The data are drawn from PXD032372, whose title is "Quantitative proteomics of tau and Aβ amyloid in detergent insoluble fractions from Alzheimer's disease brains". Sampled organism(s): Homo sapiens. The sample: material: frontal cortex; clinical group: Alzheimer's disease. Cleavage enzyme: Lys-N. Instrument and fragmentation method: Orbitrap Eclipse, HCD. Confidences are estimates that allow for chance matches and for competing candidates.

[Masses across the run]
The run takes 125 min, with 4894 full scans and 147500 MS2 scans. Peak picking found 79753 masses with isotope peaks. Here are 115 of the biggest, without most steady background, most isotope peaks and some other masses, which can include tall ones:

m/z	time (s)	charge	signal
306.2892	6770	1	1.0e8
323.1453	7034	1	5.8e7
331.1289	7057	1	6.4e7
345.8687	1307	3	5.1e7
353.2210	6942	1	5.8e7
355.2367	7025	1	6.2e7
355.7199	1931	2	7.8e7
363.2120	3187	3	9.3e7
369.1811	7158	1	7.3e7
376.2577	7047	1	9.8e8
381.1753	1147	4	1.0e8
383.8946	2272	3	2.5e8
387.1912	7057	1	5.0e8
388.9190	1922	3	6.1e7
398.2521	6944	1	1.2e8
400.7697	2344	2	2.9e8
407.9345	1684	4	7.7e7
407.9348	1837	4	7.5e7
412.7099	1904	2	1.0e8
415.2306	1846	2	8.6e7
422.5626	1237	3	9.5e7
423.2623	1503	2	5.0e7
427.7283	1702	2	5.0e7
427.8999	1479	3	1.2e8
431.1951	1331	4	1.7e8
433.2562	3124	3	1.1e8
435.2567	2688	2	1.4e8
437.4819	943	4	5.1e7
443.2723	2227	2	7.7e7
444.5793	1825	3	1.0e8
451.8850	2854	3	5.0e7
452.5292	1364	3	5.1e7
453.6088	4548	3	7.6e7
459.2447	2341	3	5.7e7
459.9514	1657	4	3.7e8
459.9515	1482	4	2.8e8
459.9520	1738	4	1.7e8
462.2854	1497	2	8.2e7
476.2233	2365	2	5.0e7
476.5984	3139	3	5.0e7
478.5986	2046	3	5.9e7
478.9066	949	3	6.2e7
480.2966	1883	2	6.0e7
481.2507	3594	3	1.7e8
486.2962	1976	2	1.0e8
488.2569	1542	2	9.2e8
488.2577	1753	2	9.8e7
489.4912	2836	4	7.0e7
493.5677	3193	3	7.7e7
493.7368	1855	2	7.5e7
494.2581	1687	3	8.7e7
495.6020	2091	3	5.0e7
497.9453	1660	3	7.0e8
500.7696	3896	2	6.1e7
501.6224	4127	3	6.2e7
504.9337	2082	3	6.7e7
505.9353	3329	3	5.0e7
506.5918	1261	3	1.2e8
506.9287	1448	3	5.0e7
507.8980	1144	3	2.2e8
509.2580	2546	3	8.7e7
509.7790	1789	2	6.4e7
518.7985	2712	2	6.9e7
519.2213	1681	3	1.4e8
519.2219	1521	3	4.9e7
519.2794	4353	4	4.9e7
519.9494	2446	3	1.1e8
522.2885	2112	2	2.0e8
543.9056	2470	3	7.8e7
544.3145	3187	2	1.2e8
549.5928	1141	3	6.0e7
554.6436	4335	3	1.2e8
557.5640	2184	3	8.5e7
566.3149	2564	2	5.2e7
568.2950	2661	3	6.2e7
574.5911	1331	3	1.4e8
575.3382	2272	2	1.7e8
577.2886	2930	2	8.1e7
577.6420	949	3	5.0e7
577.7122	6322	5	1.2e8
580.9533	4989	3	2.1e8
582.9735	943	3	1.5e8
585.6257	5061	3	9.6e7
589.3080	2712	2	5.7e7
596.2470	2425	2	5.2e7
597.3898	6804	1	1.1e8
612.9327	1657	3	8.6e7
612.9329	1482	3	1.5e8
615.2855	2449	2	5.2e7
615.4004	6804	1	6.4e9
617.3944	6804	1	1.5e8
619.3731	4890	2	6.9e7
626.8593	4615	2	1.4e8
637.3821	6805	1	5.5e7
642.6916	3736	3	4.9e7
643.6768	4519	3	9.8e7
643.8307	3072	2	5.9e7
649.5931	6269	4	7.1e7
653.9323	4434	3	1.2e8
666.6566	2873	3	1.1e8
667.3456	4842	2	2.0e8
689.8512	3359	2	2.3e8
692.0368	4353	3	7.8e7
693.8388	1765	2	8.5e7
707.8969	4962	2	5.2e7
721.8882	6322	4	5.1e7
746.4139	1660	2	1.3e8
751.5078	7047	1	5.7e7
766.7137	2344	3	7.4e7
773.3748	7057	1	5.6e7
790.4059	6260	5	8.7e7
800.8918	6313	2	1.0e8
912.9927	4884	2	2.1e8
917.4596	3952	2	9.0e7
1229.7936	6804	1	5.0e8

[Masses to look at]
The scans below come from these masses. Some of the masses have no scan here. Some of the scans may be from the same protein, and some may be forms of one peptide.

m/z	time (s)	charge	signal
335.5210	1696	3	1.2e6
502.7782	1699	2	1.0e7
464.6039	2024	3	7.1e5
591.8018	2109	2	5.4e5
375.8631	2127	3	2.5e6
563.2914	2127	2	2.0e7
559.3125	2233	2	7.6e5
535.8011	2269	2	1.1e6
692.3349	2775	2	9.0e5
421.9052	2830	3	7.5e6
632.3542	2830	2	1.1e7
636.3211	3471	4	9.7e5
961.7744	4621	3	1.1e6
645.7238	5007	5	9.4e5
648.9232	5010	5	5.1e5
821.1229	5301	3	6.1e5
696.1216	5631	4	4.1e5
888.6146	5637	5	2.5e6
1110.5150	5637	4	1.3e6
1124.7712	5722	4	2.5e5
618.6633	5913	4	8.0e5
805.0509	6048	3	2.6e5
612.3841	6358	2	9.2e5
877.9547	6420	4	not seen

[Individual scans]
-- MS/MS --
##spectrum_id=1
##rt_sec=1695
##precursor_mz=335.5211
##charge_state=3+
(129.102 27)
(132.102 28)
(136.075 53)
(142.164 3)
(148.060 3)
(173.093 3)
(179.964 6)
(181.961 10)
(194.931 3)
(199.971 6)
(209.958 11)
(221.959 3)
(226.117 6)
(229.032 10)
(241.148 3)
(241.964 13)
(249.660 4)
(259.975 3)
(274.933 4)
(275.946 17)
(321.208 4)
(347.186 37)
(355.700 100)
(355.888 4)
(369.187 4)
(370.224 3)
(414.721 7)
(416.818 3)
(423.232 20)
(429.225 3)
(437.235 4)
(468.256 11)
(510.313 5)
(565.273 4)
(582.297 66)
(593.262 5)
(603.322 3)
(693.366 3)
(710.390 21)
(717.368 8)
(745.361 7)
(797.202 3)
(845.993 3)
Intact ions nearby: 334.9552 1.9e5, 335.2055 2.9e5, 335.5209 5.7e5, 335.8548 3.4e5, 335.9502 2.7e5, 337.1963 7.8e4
Fragment ions:
- y1, 132.102
- imm Y, 136.075
- b2-NH3, 226.117
- b4-NH3++, 241.148
- b4++, 249.660
- b6-NH3++, 347.186
- b6++, 355.700
- int. RPD, 369.187
- b7++, 437.235
- int. VRPD, 468.256
- b6-NH3, 693.366
- b6, 710.390
Proposed sequence: KNVRPDYL (good, 90%)

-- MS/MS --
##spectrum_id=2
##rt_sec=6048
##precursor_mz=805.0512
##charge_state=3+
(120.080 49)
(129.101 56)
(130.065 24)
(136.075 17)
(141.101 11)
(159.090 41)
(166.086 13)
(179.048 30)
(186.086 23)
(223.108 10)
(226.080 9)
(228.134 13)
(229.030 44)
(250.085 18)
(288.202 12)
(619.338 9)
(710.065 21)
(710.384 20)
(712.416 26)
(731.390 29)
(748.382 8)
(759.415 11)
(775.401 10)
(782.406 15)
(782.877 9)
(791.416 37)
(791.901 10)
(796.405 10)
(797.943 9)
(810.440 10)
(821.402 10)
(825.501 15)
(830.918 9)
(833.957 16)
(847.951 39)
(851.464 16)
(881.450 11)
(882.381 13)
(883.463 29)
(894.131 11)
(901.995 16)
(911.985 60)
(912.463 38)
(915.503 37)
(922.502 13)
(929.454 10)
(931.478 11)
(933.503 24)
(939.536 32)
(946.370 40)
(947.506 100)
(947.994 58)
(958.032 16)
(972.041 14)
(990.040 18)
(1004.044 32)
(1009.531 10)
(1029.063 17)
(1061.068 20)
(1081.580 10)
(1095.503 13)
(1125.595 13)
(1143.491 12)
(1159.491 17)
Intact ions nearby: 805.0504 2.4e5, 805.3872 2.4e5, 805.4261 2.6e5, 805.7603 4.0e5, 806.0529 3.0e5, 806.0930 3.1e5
Fragment ions:
- imm Y, 136.075
- imm W, 159.090
- y1, 179.048
- y2, 250.085
- b6, 712.416
- b7, 825.501
- y7-CH4SO, 882.381
- b8-NH3, 922.502
- b8, 939.536
- y7, 946.370
- y9, 1159.491
Proposed sequence: KAIWNVINWENVTERYM(+15.99)AC(+57.02) (good, 90%)

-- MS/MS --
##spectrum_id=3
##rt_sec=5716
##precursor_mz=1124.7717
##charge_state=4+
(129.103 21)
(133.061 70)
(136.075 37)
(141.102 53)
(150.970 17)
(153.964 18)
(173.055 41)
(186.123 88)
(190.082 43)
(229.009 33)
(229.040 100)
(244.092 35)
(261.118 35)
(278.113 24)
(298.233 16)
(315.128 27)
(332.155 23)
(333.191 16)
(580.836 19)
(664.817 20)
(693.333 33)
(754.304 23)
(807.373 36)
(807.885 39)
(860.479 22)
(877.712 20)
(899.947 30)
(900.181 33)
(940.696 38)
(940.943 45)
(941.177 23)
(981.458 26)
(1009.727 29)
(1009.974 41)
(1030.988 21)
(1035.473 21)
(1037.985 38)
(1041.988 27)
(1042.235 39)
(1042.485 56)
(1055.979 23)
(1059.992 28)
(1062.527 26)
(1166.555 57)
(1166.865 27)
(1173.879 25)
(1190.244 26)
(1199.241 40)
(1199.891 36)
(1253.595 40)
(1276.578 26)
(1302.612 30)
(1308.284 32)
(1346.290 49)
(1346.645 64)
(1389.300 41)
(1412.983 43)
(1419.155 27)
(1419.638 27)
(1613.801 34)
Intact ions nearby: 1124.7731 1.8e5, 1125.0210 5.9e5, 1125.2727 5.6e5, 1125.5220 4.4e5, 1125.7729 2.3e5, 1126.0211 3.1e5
Fragment ions:
- y1, 133.061
- imm Y, 136.075
- y2-NH3, 173.055
- b1, 186.123
- y2, 190.082
- y3-NH3, 244.092
- y3, 261.118
- y4-NH3, 315.128
- y4, 332.155
- b2, 333.191
- b10++, 664.817
- b11++, 693.333
- b13++, 807.373
- b6, 860.479
- b18++, 1059.992
- b8, 1062.527
- b31+++, 1199.241
- b32+++, 1253.595
Proposed sequence: (+57.02)-KFWEVISDEHGIDPTGSYHGDSDLQLERINVYYNEAAGN (speculative, 30%); alternatively K(+57.02)FWEVISDEHGIDPTGSYHGDSDLQLERINVYYNEAAGN (speculative, 5%)
The doubt is over which residue is modified.

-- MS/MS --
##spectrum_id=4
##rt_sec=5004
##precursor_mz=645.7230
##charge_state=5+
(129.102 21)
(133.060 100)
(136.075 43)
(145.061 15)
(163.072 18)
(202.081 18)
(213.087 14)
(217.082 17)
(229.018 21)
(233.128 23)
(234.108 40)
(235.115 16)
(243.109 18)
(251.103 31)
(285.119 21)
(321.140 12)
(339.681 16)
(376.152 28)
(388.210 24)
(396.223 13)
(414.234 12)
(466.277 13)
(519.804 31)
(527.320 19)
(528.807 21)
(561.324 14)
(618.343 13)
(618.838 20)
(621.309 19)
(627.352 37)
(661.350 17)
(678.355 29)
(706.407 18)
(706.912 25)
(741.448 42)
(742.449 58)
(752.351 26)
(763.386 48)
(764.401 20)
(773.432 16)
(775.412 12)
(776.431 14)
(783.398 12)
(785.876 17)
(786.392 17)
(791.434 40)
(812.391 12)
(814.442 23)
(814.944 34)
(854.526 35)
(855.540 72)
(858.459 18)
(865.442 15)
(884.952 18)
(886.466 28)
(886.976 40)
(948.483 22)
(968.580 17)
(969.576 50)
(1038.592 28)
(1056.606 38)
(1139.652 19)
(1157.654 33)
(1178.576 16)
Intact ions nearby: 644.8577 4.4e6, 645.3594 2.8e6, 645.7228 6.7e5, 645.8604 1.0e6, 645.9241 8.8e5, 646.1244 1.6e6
Fragment ions:
- imm Y, 136.075
- y2, 243.109
- b6++, 339.681
- int. PYD, 376.152
- int. LHH, 388.210
- b7++, 396.223
- b4, 466.277
- y5, 621.309
- b6, 678.355
- y6, 752.351
- y13++, 763.386
- b7-H2O, 773.432
- b7, 791.434
- y7, 865.442
- y17++, 948.483
- y10, 1178.576
Proposed sequence: KHSLPDLPYDYGALEPHINAQIMQLHHS (good, 90%)
Apparently also in the isolation window: KGDILTLLNSTN (2+), giving y1 133.060, y2 234.108, y3 321.140, b4 414.234, b5 527.320, y6 661.350, b7 741.448, b9 968.580

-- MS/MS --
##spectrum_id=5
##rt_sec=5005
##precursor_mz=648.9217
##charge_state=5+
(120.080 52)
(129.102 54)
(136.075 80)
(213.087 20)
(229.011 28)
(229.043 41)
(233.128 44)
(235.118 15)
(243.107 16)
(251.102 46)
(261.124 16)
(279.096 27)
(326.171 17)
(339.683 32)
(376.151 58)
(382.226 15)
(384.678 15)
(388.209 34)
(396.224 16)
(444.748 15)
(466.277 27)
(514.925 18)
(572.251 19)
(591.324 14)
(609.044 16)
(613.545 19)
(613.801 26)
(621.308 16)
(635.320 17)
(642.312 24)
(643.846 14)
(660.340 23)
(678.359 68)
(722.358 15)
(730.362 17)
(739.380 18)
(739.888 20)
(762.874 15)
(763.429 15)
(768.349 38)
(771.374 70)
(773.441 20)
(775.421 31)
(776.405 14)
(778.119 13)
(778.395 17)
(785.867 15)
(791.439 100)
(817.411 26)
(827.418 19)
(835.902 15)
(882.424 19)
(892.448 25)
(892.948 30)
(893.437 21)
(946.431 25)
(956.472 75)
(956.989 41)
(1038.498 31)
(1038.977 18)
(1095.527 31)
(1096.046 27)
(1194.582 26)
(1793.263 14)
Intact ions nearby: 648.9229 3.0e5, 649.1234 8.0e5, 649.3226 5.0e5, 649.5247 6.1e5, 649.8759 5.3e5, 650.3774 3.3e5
Compared with scan 4, the neutral mass is about 15.99 Da heavier. Shared peaks include that scan's b4, b6, b6++, b7, b7++, y2 and y5. Shifted by that mass, divided by the ion's charge: scan 4's y6 to 768.349, y10 to 1194.582, y13++ to 771.374, y17++ to 956.472.
Fragment ions:
- imm Y, 136.075
- int. PD, 213.087
- int. PY-CO, 233.128
- int. PH, 235.118
- y2, 243.107
- int. YD-CO, 251.102
- int. PY, 261.124
- int. YD, 279.096
- int. LPD, 326.171
- b6++, 339.683
- int. PYD, 376.151
- y6++, 384.678
- int. LHH, 388.209
- b7++, 396.224
- b8++, 444.748
- b4, 466.277
- y5, 621.308
- b6-H2O, 660.340
- b6, 678.359
- y13-NH3++, 762.874
- y6, 768.349
- y13++, 771.374
- b7-H2O, 773.441
- b7, 791.439
- y14++, 835.902
- y15++, 892.448
- y15++ iso1, 892.948
- y23+++, 893.437
- y17++, 956.472
- y19++, 1095.527
- y10, 1194.582
Proposed sequence: KHSLPDLPYDYGALEPHINAQIM(+15.99)QLHHS (firm, 99%)

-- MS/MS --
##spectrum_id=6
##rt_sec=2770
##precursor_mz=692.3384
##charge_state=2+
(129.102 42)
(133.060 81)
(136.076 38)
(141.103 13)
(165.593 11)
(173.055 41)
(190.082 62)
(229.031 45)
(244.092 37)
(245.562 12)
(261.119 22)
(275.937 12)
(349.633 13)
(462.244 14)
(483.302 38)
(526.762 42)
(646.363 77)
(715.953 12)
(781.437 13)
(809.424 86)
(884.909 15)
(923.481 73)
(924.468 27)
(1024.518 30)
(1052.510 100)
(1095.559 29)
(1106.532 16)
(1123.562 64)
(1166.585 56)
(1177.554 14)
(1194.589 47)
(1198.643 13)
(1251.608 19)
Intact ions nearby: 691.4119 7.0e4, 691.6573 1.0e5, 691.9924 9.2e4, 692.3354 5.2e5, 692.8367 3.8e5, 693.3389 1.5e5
Fragment ions:
- y1, 133.060
- imm Y, 136.076
- y2-NH3, 173.055
- y2, 190.082
- y3-NH3, 244.092
- y3, 261.119
- b7++, 462.244
- b4, 483.302
- b8++, 526.762
- b5, 646.363
- a6, 781.437
- b6, 809.424
- b7, 923.481
- a8, 1024.518
- b8, 1052.510
- a9, 1095.559
- b9-NH3, 1106.532
- b9, 1123.562
- a10, 1166.585
- b10-NH3, 1177.554
- b10, 1194.589
- b11, 1251.608
Proposed sequence: RINVYYNEAAGN (good, 90%)

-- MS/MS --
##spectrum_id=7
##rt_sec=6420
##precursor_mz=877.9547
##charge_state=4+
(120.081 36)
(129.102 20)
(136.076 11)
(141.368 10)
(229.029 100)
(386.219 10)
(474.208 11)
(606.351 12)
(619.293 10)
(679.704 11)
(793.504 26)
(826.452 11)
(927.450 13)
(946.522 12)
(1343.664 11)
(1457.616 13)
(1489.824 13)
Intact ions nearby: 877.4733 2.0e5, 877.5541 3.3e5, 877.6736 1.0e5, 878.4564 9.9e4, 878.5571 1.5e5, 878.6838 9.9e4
Fragment ions: no assignments
Proposed sequence: no reliable match

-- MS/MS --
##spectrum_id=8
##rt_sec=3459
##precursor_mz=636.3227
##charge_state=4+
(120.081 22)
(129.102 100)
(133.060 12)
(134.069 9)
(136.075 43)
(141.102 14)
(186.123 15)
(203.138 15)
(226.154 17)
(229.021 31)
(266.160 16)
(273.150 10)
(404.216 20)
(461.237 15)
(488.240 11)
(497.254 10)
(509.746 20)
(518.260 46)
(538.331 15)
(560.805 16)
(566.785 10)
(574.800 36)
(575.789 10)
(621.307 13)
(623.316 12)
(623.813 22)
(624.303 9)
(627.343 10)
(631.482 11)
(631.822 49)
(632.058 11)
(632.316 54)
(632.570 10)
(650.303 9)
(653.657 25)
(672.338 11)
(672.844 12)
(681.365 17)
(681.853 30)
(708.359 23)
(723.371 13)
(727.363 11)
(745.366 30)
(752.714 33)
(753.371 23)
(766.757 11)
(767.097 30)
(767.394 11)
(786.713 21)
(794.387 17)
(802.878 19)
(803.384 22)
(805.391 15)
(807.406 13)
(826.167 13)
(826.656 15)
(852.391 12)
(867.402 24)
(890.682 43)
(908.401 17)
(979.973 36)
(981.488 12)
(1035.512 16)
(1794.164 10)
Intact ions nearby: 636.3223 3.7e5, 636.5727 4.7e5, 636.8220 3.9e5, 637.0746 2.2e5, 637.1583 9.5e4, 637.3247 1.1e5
Fragment ions:
- imm Y, 136.075
- y2, 203.138
- b2, 266.160
- b5++, 273.150
- b7++, 404.216
- b8++, 461.237
- b9-NH3++, 509.746
- b9++, 518.260
- b10++, 574.800
- b11++, 631.822
- b12-NH3++, 672.844
- b6, 708.359
- b13-NH3++, 723.371
- y21+++, 805.391
- b9, 1035.512
Proposed sequence: KHHAAYVNNLNVTEEKYQEALA (firm, 99%)

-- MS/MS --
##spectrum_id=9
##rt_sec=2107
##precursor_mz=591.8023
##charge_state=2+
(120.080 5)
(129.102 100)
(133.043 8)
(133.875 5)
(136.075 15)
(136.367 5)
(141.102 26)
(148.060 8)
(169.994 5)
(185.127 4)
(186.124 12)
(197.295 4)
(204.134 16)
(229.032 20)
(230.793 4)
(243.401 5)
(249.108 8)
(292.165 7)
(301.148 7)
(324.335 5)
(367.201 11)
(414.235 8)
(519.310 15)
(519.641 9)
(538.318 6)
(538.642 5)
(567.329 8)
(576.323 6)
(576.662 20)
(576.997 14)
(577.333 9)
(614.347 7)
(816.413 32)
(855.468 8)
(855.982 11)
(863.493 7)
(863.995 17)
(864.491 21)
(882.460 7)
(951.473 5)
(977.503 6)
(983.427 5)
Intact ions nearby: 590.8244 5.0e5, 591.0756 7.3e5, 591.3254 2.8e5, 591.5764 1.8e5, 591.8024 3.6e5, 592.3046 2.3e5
Fragment ions:
- imm Y, 136.075
- y2-H2O, 186.124
- y2, 204.134
- b2, 301.148
- y3, 367.201
- b3, 414.235
- b5, 614.347
- b7, 816.413
- y8, 882.460
Proposed sequence: KD(+57.02)ISLSDYKG (tentative, 50%); alternatively (+57.02)-KDISLSDYKG (speculative, 15%); alternatively K(+57.02)DISLSDYKG (speculative, 10%)
The doubt is over which residue is modified.

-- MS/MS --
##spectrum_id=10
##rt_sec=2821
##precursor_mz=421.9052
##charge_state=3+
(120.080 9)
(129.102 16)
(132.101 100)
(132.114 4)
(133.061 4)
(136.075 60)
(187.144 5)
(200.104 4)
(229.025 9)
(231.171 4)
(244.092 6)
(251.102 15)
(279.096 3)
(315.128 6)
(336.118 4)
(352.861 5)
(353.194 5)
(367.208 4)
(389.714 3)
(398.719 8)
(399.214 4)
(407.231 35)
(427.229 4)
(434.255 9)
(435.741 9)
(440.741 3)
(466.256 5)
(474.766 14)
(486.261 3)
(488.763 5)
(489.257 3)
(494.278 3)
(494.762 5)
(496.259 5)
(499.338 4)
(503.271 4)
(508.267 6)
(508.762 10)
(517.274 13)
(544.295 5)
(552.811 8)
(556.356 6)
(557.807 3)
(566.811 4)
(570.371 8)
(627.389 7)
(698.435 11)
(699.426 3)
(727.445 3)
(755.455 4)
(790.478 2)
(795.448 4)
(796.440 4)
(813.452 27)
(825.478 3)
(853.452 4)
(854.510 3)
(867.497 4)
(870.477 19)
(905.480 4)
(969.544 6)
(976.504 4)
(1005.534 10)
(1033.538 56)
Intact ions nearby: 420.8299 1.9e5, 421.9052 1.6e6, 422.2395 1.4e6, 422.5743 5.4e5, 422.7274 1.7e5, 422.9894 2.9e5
Fragment ions:
- y1, 132.101
- imm Y, 136.075
- int. AQ, 200.104
- y2, 231.171
- int. QD, 244.092
- int. DY-CO, 251.102
- int. DY, 279.096
- int. AQD, 315.128
- int. DYG, 336.118
- b7-NH3++, 398.719
- b7++, 407.231
- b8++, 488.763
- b4, 499.338
- b9-H2O++, 508.267
- b9-NH3++, 508.762
- b9++, 517.274
- b10-H2O++, 557.807
- b10++, 566.811
- b5, 570.371
- b6, 698.435
- b7-H2O, 795.448
- b7-NH3, 796.440
- b7, 813.452
- b8, 976.504
- b9, 1033.538
Proposed sequence: KRTIAQDYGVL (firm, 99%)

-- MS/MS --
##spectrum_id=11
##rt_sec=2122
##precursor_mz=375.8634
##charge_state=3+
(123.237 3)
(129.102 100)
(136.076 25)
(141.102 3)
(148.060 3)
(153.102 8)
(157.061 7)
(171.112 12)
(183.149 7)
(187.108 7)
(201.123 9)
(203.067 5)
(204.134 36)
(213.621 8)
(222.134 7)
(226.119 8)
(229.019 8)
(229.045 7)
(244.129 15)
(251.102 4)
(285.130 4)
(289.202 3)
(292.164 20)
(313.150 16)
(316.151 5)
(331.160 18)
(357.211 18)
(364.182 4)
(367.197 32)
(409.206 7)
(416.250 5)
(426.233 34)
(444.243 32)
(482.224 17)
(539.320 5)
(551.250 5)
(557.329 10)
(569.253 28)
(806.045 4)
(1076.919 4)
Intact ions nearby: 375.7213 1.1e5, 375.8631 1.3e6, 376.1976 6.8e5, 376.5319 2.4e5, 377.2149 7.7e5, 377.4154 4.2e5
Fragment ions:
- imm Y, 136.076
- y2-NH3, 187.108
- int. IS, 201.123
- int. SD, 203.067
- y2, 204.134
- b4-H2O++, 213.621
- b2-H2O, 226.119
- b2, 244.129
- y5++, 285.130
- int. YK, 292.164
- int. DIS, 316.151
- b3, 357.211
- y3, 367.197
- a4, 416.250
- b4-H2O, 426.233
- b4, 444.243
- y4, 482.224
- b5-H2O, 539.320
- y5-H2O, 551.250
- b5, 557.329
- y5, 569.253
Proposed sequence: KDISLSDYKG (firm, 99%)

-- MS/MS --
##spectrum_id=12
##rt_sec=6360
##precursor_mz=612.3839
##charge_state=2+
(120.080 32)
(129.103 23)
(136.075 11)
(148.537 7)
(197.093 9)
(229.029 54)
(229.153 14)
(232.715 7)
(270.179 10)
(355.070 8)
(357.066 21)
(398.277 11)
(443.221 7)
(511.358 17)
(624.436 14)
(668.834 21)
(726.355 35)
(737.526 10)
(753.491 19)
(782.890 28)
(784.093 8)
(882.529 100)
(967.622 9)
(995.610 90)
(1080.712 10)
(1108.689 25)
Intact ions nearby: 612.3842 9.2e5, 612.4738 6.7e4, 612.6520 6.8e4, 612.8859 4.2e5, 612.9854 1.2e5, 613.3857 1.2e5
Fragment ions:
- y2, 229.153
- int. GIV, 270.179
- b4, 398.277
- b5, 511.358
- b6, 624.436
- b7, 753.491
- b8, 882.529
- b9, 995.610
- b10, 1108.689
Proposed sequence: KGIVLLEELLP (firm, 99%)

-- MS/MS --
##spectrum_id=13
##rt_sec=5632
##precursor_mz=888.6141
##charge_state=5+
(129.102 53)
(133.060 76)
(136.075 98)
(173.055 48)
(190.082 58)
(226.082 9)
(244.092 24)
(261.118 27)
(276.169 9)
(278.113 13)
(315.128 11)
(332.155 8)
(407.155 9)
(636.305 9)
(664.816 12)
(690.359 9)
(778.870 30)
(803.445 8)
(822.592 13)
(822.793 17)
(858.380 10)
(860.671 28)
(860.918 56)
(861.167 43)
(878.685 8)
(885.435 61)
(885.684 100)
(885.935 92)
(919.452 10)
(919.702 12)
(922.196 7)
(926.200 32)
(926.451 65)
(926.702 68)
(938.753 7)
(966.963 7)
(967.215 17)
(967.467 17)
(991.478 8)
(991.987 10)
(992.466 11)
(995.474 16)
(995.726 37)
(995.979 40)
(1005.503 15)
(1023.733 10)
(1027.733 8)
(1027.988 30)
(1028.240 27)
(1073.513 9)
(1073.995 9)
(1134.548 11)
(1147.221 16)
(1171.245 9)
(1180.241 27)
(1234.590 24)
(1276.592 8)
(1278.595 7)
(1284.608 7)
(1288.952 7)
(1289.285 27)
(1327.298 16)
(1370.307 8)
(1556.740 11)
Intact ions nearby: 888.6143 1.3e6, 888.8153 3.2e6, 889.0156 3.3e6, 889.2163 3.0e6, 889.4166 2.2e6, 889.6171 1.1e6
Relative to scan 6, this peptide measures about 3055.37 Da heavier. Shared peaks include that scan's y1, y2 and y3.
Fragment ions:
- y1, 133.060
- imm Y, 136.075
- y2-NH3, 173.055
- y2, 190.082
- y3-NH3, 244.092
- y3, 261.118
- b2, 276.169
- y4-NH3, 315.128
- y4, 332.155
- int. YNE, 407.155
- b10++, 636.305
- b11++, 664.816
- b5, 690.359
- b13++, 778.870
- b6, 803.445
- b23+++, 858.380
- b25+++, 938.753
- y17++, 991.478
- y17++ iso1, 991.987
- b8, 1005.503
- b9, 1134.548
- b30+++, 1147.221
- b31+++, 1180.241
- b32+++, 1234.590
- b33+++, 1288.952
- b33+++ iso1, 1289.285
- b13, 1556.740
Proposed sequence: KFWEVISDEHGIDPTGSYHGDSDLQLERINVYYNEAAGN (firm, 99%)

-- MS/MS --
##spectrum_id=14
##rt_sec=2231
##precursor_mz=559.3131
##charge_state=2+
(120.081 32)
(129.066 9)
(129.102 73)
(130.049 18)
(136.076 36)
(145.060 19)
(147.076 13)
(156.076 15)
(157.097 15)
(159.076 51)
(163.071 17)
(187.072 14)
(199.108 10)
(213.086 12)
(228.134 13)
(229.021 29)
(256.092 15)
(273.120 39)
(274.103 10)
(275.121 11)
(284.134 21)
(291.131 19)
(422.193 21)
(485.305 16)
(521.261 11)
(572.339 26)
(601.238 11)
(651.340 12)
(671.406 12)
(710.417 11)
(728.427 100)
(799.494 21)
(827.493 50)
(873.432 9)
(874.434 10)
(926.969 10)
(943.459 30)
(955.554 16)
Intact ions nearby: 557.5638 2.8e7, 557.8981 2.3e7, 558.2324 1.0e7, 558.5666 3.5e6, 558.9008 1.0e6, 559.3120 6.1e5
Fragment ions:
- y2-H2O, 145.060
- y2, 163.071
- y3-H2O, 273.120
- y3-NH3, 274.103
- y3, 291.131
- b5, 485.305
- b6, 572.339
- b7, 671.406
- b8-H2O, 710.417
- b8, 728.427
- b9, 827.493
- b10, 955.554
Proposed sequence: KLTAASVGVQGS (firm, 99%)

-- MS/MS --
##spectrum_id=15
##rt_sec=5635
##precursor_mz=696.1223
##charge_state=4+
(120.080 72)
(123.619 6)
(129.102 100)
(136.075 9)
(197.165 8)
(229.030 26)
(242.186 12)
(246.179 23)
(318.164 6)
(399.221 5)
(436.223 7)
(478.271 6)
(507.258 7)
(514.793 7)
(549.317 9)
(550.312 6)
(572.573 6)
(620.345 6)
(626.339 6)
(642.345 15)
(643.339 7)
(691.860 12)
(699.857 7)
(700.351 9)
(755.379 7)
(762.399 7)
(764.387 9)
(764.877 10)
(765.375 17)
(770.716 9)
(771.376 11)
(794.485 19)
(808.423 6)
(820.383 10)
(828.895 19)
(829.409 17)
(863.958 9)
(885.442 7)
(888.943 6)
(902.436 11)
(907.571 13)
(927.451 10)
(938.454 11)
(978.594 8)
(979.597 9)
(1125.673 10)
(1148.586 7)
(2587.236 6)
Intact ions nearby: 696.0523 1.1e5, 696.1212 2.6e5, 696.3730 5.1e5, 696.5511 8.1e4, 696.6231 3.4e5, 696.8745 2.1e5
Fragment ions:
- imm F, 120.080
- b2, 242.186
- y2, 246.179
- int. LADV, 399.221
- b6, 642.345
- p-NH3++++, 691.860
- b13++, 699.857
- b14-H2O++, 755.379
- b14++, 764.387
- b21+++, 770.716
- y7, 794.485
- b22+++, 808.423
- b15-NH3++, 820.383
- b15++, 828.895
- y15++, 863.958
- b16++, 902.436
- y8, 907.571
- y9, 978.594
- y9 iso1, 979.597
- y10, 1125.673
Proposed sequence: KLADVDKDGLLDDEEFALANHLIKV (firm, 99%)

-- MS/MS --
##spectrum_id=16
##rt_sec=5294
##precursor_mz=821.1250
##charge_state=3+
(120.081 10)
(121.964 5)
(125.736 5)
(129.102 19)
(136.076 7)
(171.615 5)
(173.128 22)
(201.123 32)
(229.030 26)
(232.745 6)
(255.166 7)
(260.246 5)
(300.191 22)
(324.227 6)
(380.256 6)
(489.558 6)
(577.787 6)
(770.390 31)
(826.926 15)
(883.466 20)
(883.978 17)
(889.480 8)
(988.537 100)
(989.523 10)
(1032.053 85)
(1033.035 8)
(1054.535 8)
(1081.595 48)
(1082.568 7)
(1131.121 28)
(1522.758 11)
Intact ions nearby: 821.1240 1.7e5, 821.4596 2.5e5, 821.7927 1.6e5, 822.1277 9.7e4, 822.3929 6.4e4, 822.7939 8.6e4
Fragment ions:
- imm F, 120.081
- a2, 173.128
- b2, 201.123
- b3, 300.191
- int. PIL, 324.227
- y13++, 770.390
- y14++, 826.926
- y15++, 883.466
- y17++, 988.537
- y18++, 1032.053
- y9-NH3, 1054.535
- y19++, 1081.595
- y20++, 1131.121
Proposed sequence: SIVVSPILIPENQRQPFPRDVG (good, 90%)

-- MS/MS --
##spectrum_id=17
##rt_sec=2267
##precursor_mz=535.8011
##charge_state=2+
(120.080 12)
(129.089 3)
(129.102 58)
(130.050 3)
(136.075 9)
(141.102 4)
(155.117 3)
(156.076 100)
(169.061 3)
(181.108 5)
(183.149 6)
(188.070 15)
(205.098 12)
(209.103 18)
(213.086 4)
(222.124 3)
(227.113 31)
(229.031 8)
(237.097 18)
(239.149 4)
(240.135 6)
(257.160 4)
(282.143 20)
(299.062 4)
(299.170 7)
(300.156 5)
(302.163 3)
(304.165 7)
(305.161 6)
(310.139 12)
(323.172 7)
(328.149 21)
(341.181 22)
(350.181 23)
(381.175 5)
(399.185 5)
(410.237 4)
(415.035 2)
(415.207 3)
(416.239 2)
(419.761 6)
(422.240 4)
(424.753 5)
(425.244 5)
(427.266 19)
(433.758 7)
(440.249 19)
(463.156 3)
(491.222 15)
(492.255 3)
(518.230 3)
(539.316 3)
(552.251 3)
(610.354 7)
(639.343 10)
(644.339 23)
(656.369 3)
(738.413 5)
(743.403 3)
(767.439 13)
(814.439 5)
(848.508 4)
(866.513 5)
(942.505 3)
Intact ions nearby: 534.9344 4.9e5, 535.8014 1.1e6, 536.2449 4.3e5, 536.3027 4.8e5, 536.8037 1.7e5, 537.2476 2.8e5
Fragment ions:
- y1, 205.098
- b2-H2O, 239.149
- b2-NH3, 240.135
- b2, 257.160
- int. QAV, 299.170
- y2, 304.165
- int. PDK, 341.181
- b4-NH3, 410.237
- b8-H2O++, 424.753
- b8-NH3++, 425.244
- b4, 427.266
- b8++, 433.758
- int. VPDK, 440.249
- b6, 639.343
- y5, 644.339
- y6, 743.403
- b7, 767.439
- y7, 814.439
- b8-H2O, 848.508
- b8, 866.513
- y8, 942.505
Proposed sequence: KQAVPDKVW (firm, 99%)

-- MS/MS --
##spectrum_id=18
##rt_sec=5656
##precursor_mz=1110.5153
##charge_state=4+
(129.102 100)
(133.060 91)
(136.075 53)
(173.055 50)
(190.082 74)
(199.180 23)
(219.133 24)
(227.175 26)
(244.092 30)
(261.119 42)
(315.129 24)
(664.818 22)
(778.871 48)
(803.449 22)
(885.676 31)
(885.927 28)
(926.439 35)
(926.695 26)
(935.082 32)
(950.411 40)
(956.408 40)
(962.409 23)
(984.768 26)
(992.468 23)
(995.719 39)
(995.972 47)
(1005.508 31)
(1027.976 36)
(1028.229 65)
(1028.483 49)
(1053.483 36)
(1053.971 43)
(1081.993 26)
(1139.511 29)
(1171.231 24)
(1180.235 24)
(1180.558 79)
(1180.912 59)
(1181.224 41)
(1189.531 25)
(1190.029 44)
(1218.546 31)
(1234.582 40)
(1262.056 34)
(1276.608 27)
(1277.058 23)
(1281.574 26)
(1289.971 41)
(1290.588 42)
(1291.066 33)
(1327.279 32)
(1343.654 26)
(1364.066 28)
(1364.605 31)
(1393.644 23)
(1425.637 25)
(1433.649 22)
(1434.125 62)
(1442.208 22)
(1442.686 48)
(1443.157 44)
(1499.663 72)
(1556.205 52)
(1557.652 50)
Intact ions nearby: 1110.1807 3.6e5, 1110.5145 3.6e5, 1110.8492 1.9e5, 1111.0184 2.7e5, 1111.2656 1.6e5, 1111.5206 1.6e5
Same neutral mass as scan 13, in a different charge state and at about the same time. Recurring here: scan 13's b8, b11++, b13++, b31+++, b32+++, y1, y2 and y3.
Fragment ions:
- y1, 133.060
- imm Y, 136.075
- y2-NH3, 173.055
- y2, 190.082
- y3-NH3, 244.092
- y3, 261.119
- y4-NH3, 315.129
- b11++, 664.818
- b13++, 778.871
- b6, 803.449
- b8, 1005.508
- b31+++, 1180.235
- y21-H2O++, 1180.558
- y21++, 1189.531
- y21++ iso1, 1190.029
- b32+++, 1234.582
- y22-H2O++, 1262.056
- y25++, 1393.644
- y26-NH3++, 1433.649
- y27++, 1499.663
- y28++, 1556.205
Proposed sequence: KFWEVISDEHGIDPTGSYHGDSDLQLERINVYYNEAAGN (good, 90%)

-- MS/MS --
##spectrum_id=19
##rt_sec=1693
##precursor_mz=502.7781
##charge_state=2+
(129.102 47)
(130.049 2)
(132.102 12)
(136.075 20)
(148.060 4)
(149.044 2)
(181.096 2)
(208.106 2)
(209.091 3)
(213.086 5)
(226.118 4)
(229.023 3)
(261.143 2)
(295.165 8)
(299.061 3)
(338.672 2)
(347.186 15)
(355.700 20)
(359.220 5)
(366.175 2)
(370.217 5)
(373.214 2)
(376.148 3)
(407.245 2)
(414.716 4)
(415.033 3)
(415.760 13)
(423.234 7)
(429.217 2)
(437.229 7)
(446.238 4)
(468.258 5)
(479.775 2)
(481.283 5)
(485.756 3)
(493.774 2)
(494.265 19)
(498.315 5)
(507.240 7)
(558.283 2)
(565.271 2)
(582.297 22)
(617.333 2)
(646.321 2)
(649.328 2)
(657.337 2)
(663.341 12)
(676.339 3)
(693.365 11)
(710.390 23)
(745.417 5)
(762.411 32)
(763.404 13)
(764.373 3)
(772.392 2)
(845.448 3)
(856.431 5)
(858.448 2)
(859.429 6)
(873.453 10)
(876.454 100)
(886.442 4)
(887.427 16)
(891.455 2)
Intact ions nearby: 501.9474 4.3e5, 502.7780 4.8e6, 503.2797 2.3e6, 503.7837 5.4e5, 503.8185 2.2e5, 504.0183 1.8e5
Same neutral mass as scan 1, in a different charge state and at about the same time. Shared peaks include that scan's b6, b6++, b7++ and y1.
Fragment ions:
- y1, 132.102
- imm Y, 136.075
- int. PD, 213.086
- b2-NH3, 226.118
- y2, 295.165
- b6-NH3++, 347.186
- b6++, 355.700
- int. NVR, 370.217
- int. PDY, 376.148
- b7++, 437.229
- int. VRPD, 468.258
- b4-NH3, 481.283
- p-H2O++, 493.774
- p-NH3++, 494.265
- b4, 498.315
- y4, 507.240
- y5-NH3, 646.321
- y5, 663.341
- b6-NH3, 693.365
- b6, 710.390
- y6, 762.411
- b7-NH3, 856.431
- y7-H2O, 858.448
- y7-NH3, 859.429
- b7, 873.453
- y7, 876.454
Proposed sequence: KNVRPDYL (firm, 99%)

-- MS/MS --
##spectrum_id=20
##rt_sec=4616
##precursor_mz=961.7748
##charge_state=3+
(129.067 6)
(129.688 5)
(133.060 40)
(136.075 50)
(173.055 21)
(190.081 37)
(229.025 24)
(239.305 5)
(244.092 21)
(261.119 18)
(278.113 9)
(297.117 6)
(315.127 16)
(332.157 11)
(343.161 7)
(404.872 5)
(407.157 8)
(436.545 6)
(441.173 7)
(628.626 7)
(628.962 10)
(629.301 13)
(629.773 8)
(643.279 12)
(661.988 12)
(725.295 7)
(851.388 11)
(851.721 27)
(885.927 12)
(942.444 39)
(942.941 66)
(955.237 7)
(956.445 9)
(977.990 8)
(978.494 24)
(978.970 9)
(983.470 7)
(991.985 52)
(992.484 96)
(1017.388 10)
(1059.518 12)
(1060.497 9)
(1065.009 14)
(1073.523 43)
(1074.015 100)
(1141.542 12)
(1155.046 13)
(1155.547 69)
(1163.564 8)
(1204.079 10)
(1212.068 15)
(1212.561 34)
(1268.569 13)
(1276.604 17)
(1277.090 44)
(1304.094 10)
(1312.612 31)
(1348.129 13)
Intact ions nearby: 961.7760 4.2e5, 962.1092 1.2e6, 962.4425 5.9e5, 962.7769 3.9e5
Compared with scan 6, this peptide measures about 1499.64 Da heavier. Shared peaks include scan 6's y1, y2 and y3. Shifted by that mass, divided by the ion's charge: scan 6's b7++ to 1212.068 (b21++ here), b8++ to 1276.604 (b22++ here).
Fragment ions:
- y1, 133.060
- imm Y, 136.075
- y2-NH3, 173.055
- y2, 190.081
- y3-NH3, 244.092
- y3, 261.119
- y4-NH3, 315.127
- y4, 332.157
- b4, 343.161
- int. YNE, 407.157
- b12++, 629.773
- b6, 643.279
- b17++, 942.444
- b17++ iso1, 942.941
- b18-NH3++, 983.470
- b18++, 991.985
- b18++ iso1, 992.484
- b10, 1017.388
- b19-NH3++, 1065.009
- b19++, 1073.523
- b20++, 1155.046
- b21++, 1212.068
- b21++ iso1, 1212.561
- b22++, 1276.604
Proposed sequence: PTGSYHGDSDLQLERINVYYNEAAGN (firm, 99%)

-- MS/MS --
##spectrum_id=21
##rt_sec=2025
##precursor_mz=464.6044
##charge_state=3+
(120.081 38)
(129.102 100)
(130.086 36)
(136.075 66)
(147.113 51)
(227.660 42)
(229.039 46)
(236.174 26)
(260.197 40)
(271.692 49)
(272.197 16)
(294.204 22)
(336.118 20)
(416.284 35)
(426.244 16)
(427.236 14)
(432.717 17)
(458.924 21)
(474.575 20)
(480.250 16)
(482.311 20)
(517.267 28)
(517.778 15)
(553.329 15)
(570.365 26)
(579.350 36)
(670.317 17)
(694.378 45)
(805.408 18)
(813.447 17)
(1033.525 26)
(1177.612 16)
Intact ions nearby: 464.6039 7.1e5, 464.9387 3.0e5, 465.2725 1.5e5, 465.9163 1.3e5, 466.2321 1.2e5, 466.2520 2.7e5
Compared with scan 10, this peptide measures about 128.10 Da heavier. Shared peaks include that scan's b5, b7, b9 and b9++. Shifted by that mass: that scan's y1 to 260.197 (y2 here).
Fragment ions:
- y1-H2O, 129.102
- y1-NH3, 130.086
- imm Y, 136.075
- y1, 147.113
- y2, 260.197
- int. DYG, 336.118
- y4, 416.284
- p-NH3+++, 458.924
- b8-NH3++, 480.250
- b4-NH3, 482.311
- b9++, 517.267
- b5, 570.365
- y5, 579.350
- y6, 694.378
- y7-NH3, 805.408
- b7, 813.447
- b9, 1033.525
Proposed sequence: KRTIAQDYGVLK (firm, 99%)

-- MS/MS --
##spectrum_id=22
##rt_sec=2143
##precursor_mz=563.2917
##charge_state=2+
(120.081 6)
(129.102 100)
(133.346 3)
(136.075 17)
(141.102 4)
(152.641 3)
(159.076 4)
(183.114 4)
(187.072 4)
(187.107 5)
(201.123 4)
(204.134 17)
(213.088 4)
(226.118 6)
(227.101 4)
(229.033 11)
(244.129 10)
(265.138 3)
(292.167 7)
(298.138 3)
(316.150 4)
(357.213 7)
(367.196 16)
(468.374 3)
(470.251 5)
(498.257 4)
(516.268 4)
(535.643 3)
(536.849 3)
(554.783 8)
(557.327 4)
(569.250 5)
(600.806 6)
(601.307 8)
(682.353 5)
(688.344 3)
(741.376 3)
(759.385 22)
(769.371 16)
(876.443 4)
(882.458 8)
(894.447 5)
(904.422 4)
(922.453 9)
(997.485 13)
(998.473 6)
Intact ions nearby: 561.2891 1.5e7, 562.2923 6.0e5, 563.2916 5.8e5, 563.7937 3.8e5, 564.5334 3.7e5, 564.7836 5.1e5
Same neutral mass as scan 11, in a different charge state and at about the same time. The peaks in common include scan 11's b2, b3, b5, y2, y3 and y5.
Fragment ions:
- imm Y, 136.075
- int. IS-H2O, 183.114
- y2-NH3, 187.107
- int. IS, 201.123
- y2, 204.134
- b2-H2O, 226.118
- b2-NH3, 227.101
- b2, 244.129
- int. YK, 292.167
- int. DIS-H2O, 298.138
- int. DIS, 316.150
- b3, 357.213
- y3, 367.196
- p-NH3++, 554.783
- b5, 557.327
- y5, 569.250
- y6, 682.353
- b7-H2O, 741.376
- b7, 759.385
- y7, 769.371
- y8, 882.458
- b8, 922.453
- y9, 997.485
Proposed sequence: KDISLSDYKG (firm, 99%)

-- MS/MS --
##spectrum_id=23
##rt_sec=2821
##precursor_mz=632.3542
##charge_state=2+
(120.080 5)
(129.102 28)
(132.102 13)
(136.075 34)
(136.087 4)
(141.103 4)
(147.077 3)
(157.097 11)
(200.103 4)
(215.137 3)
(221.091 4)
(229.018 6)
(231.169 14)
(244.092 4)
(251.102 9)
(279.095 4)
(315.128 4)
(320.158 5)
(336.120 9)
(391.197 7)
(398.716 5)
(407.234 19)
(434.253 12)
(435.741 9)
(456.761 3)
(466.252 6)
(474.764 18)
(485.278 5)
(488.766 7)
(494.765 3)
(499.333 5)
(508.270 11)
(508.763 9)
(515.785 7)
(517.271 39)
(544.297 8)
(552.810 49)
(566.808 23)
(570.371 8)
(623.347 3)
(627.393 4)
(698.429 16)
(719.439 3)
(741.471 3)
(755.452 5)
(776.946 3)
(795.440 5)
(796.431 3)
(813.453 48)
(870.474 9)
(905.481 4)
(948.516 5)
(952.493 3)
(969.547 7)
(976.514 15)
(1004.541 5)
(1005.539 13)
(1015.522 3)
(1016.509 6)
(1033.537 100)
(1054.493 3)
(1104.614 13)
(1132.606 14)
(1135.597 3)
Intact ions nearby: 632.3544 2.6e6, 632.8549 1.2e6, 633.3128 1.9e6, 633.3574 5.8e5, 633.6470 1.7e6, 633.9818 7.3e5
The same neutral mass as scan 10, in a different charge state and at about the same time. The peaks in common include scan 10's b7++, b8, b8++, b9, b9++, b10++, y1 and y2.
Fragment ions:
- int. GV-CO, 129.102
- y1, 132.102
- imm Y, 136.075
- int. GV, 157.097
- int. AQ, 200.103
- int. TI, 215.137
- int. YG, 221.091
- y2, 231.169
- int. QD, 244.092
- int. DY-CO, 251.102
- int. DY, 279.095
- int. AQD, 315.128
- int. YGV, 320.158
- int. DYG, 336.120
- b7-NH3++, 398.716
- b7++, 407.234
- b8++, 488.766
- b4, 499.333
- b9-H2O++, 508.270
- b9-NH3++, 508.763
- b9++, 517.271
- b10++, 566.808
- b5, 570.371
- p-H2O++, 623.347
- b6, 698.429
- b7-H2O, 795.440
- b7-NH3, 796.431
- b7, 813.453
- a8, 948.516
- b8, 976.514
- a9, 1005.539
- b9-H2O, 1015.522
- b9-NH3, 1016.509
- b9, 1033.537
- a10, 1104.614
- b10, 1132.606
- y10, 1135.597
Proposed sequence: KRTIAQDYGVL (firm, 99%)

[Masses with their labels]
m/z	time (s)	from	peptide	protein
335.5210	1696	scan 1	KNVRPDYL	SOD2
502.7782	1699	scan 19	KNVRPDYL	SOD2
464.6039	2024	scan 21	KRTIAQDYGVLK	PRDX1
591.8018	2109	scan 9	KD(+57.02)ISLSDYKG (uncertain)	PRDX1, if the peptide is right
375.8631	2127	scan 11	KDISLSDYKG	PRDX1
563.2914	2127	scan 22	KDISLSDYKG	PRDX1
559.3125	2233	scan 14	KLTAASVGVQGS	SOD2
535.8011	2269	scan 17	KQAVPDKVW	CDH13
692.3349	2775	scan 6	RINVYYNEAAGN	TUBB2A
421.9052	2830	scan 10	KRTIAQDYGVL	PRDX1
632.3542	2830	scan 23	KRTIAQDYGVL	PRDX1
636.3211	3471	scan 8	KHHAAYVNNLNVTEEKYQEALA	SOD2
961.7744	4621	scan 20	PTGSYHGDSDLQLERINVYYNEAAGN	TUBB2A
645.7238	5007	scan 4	KHSLPDLPYDYGALEPHINAQIMQLHHS	SOD2
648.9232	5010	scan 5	KHSLPDLPYDYGALEPHINAQIM(+15.99)QLHHS	SOD2
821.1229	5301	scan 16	SIVVSPILIPENQRQPFPRDVG	CDH13
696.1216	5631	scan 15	KLADVDKDGLLDDEEFALANHLIKV	EHD1
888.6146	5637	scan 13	KFWEVISDEHGIDPTGSYHGDSDLQLERINVYYNEAAGN	TUBB2A
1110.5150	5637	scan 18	KFWEVISDEHGIDPTGSYHGDSDLQLERINVYYNEAAGN	TUBB2A
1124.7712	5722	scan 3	(+57.02)-KFWEVISDEHGIDPTGSYHGDSDLQLERINVYYNEAAGN (only a guess)	TUBB2A, if the peptide is right
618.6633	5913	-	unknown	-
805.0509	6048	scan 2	KAIWNVINWENVTERYM(+15.99)AC(+57.02)	SOD2
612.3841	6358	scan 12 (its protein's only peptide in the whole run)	KGIVLLEELLP	FIS1 (rests on one peptide)
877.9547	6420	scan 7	unknown	-

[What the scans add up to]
- Scans 1, 2, 4, 5, 8, 14 and 19: 5 peptides of Superoxide dismutase [Mn], mitochondrial (SOD2, P04179). These scans cover residues 25-74, 134-145 and 194-220 of its 222 residues.
- Scans 6, 13, 18 and 20: 3 peptides of Tubulin beta-2A chain (TUBB2A, Q13885). These scans cover residues 19-57 of its 445 residues. Scan 3 may belong here too.
- Scans 10, 11, 21, 22 and 23: 3 peptides of Peroxiredoxin-1 (PRDX1, Q06830). These scans cover residues 27-36 and 109-120 of its 199 residues. Scan 9 may belong here too.
- Scans 16 and 17: 2 peptides of Cadherin-13 (CDH13, P55290). These scans cover residues 139-160 and 624-632 of its 713 residues.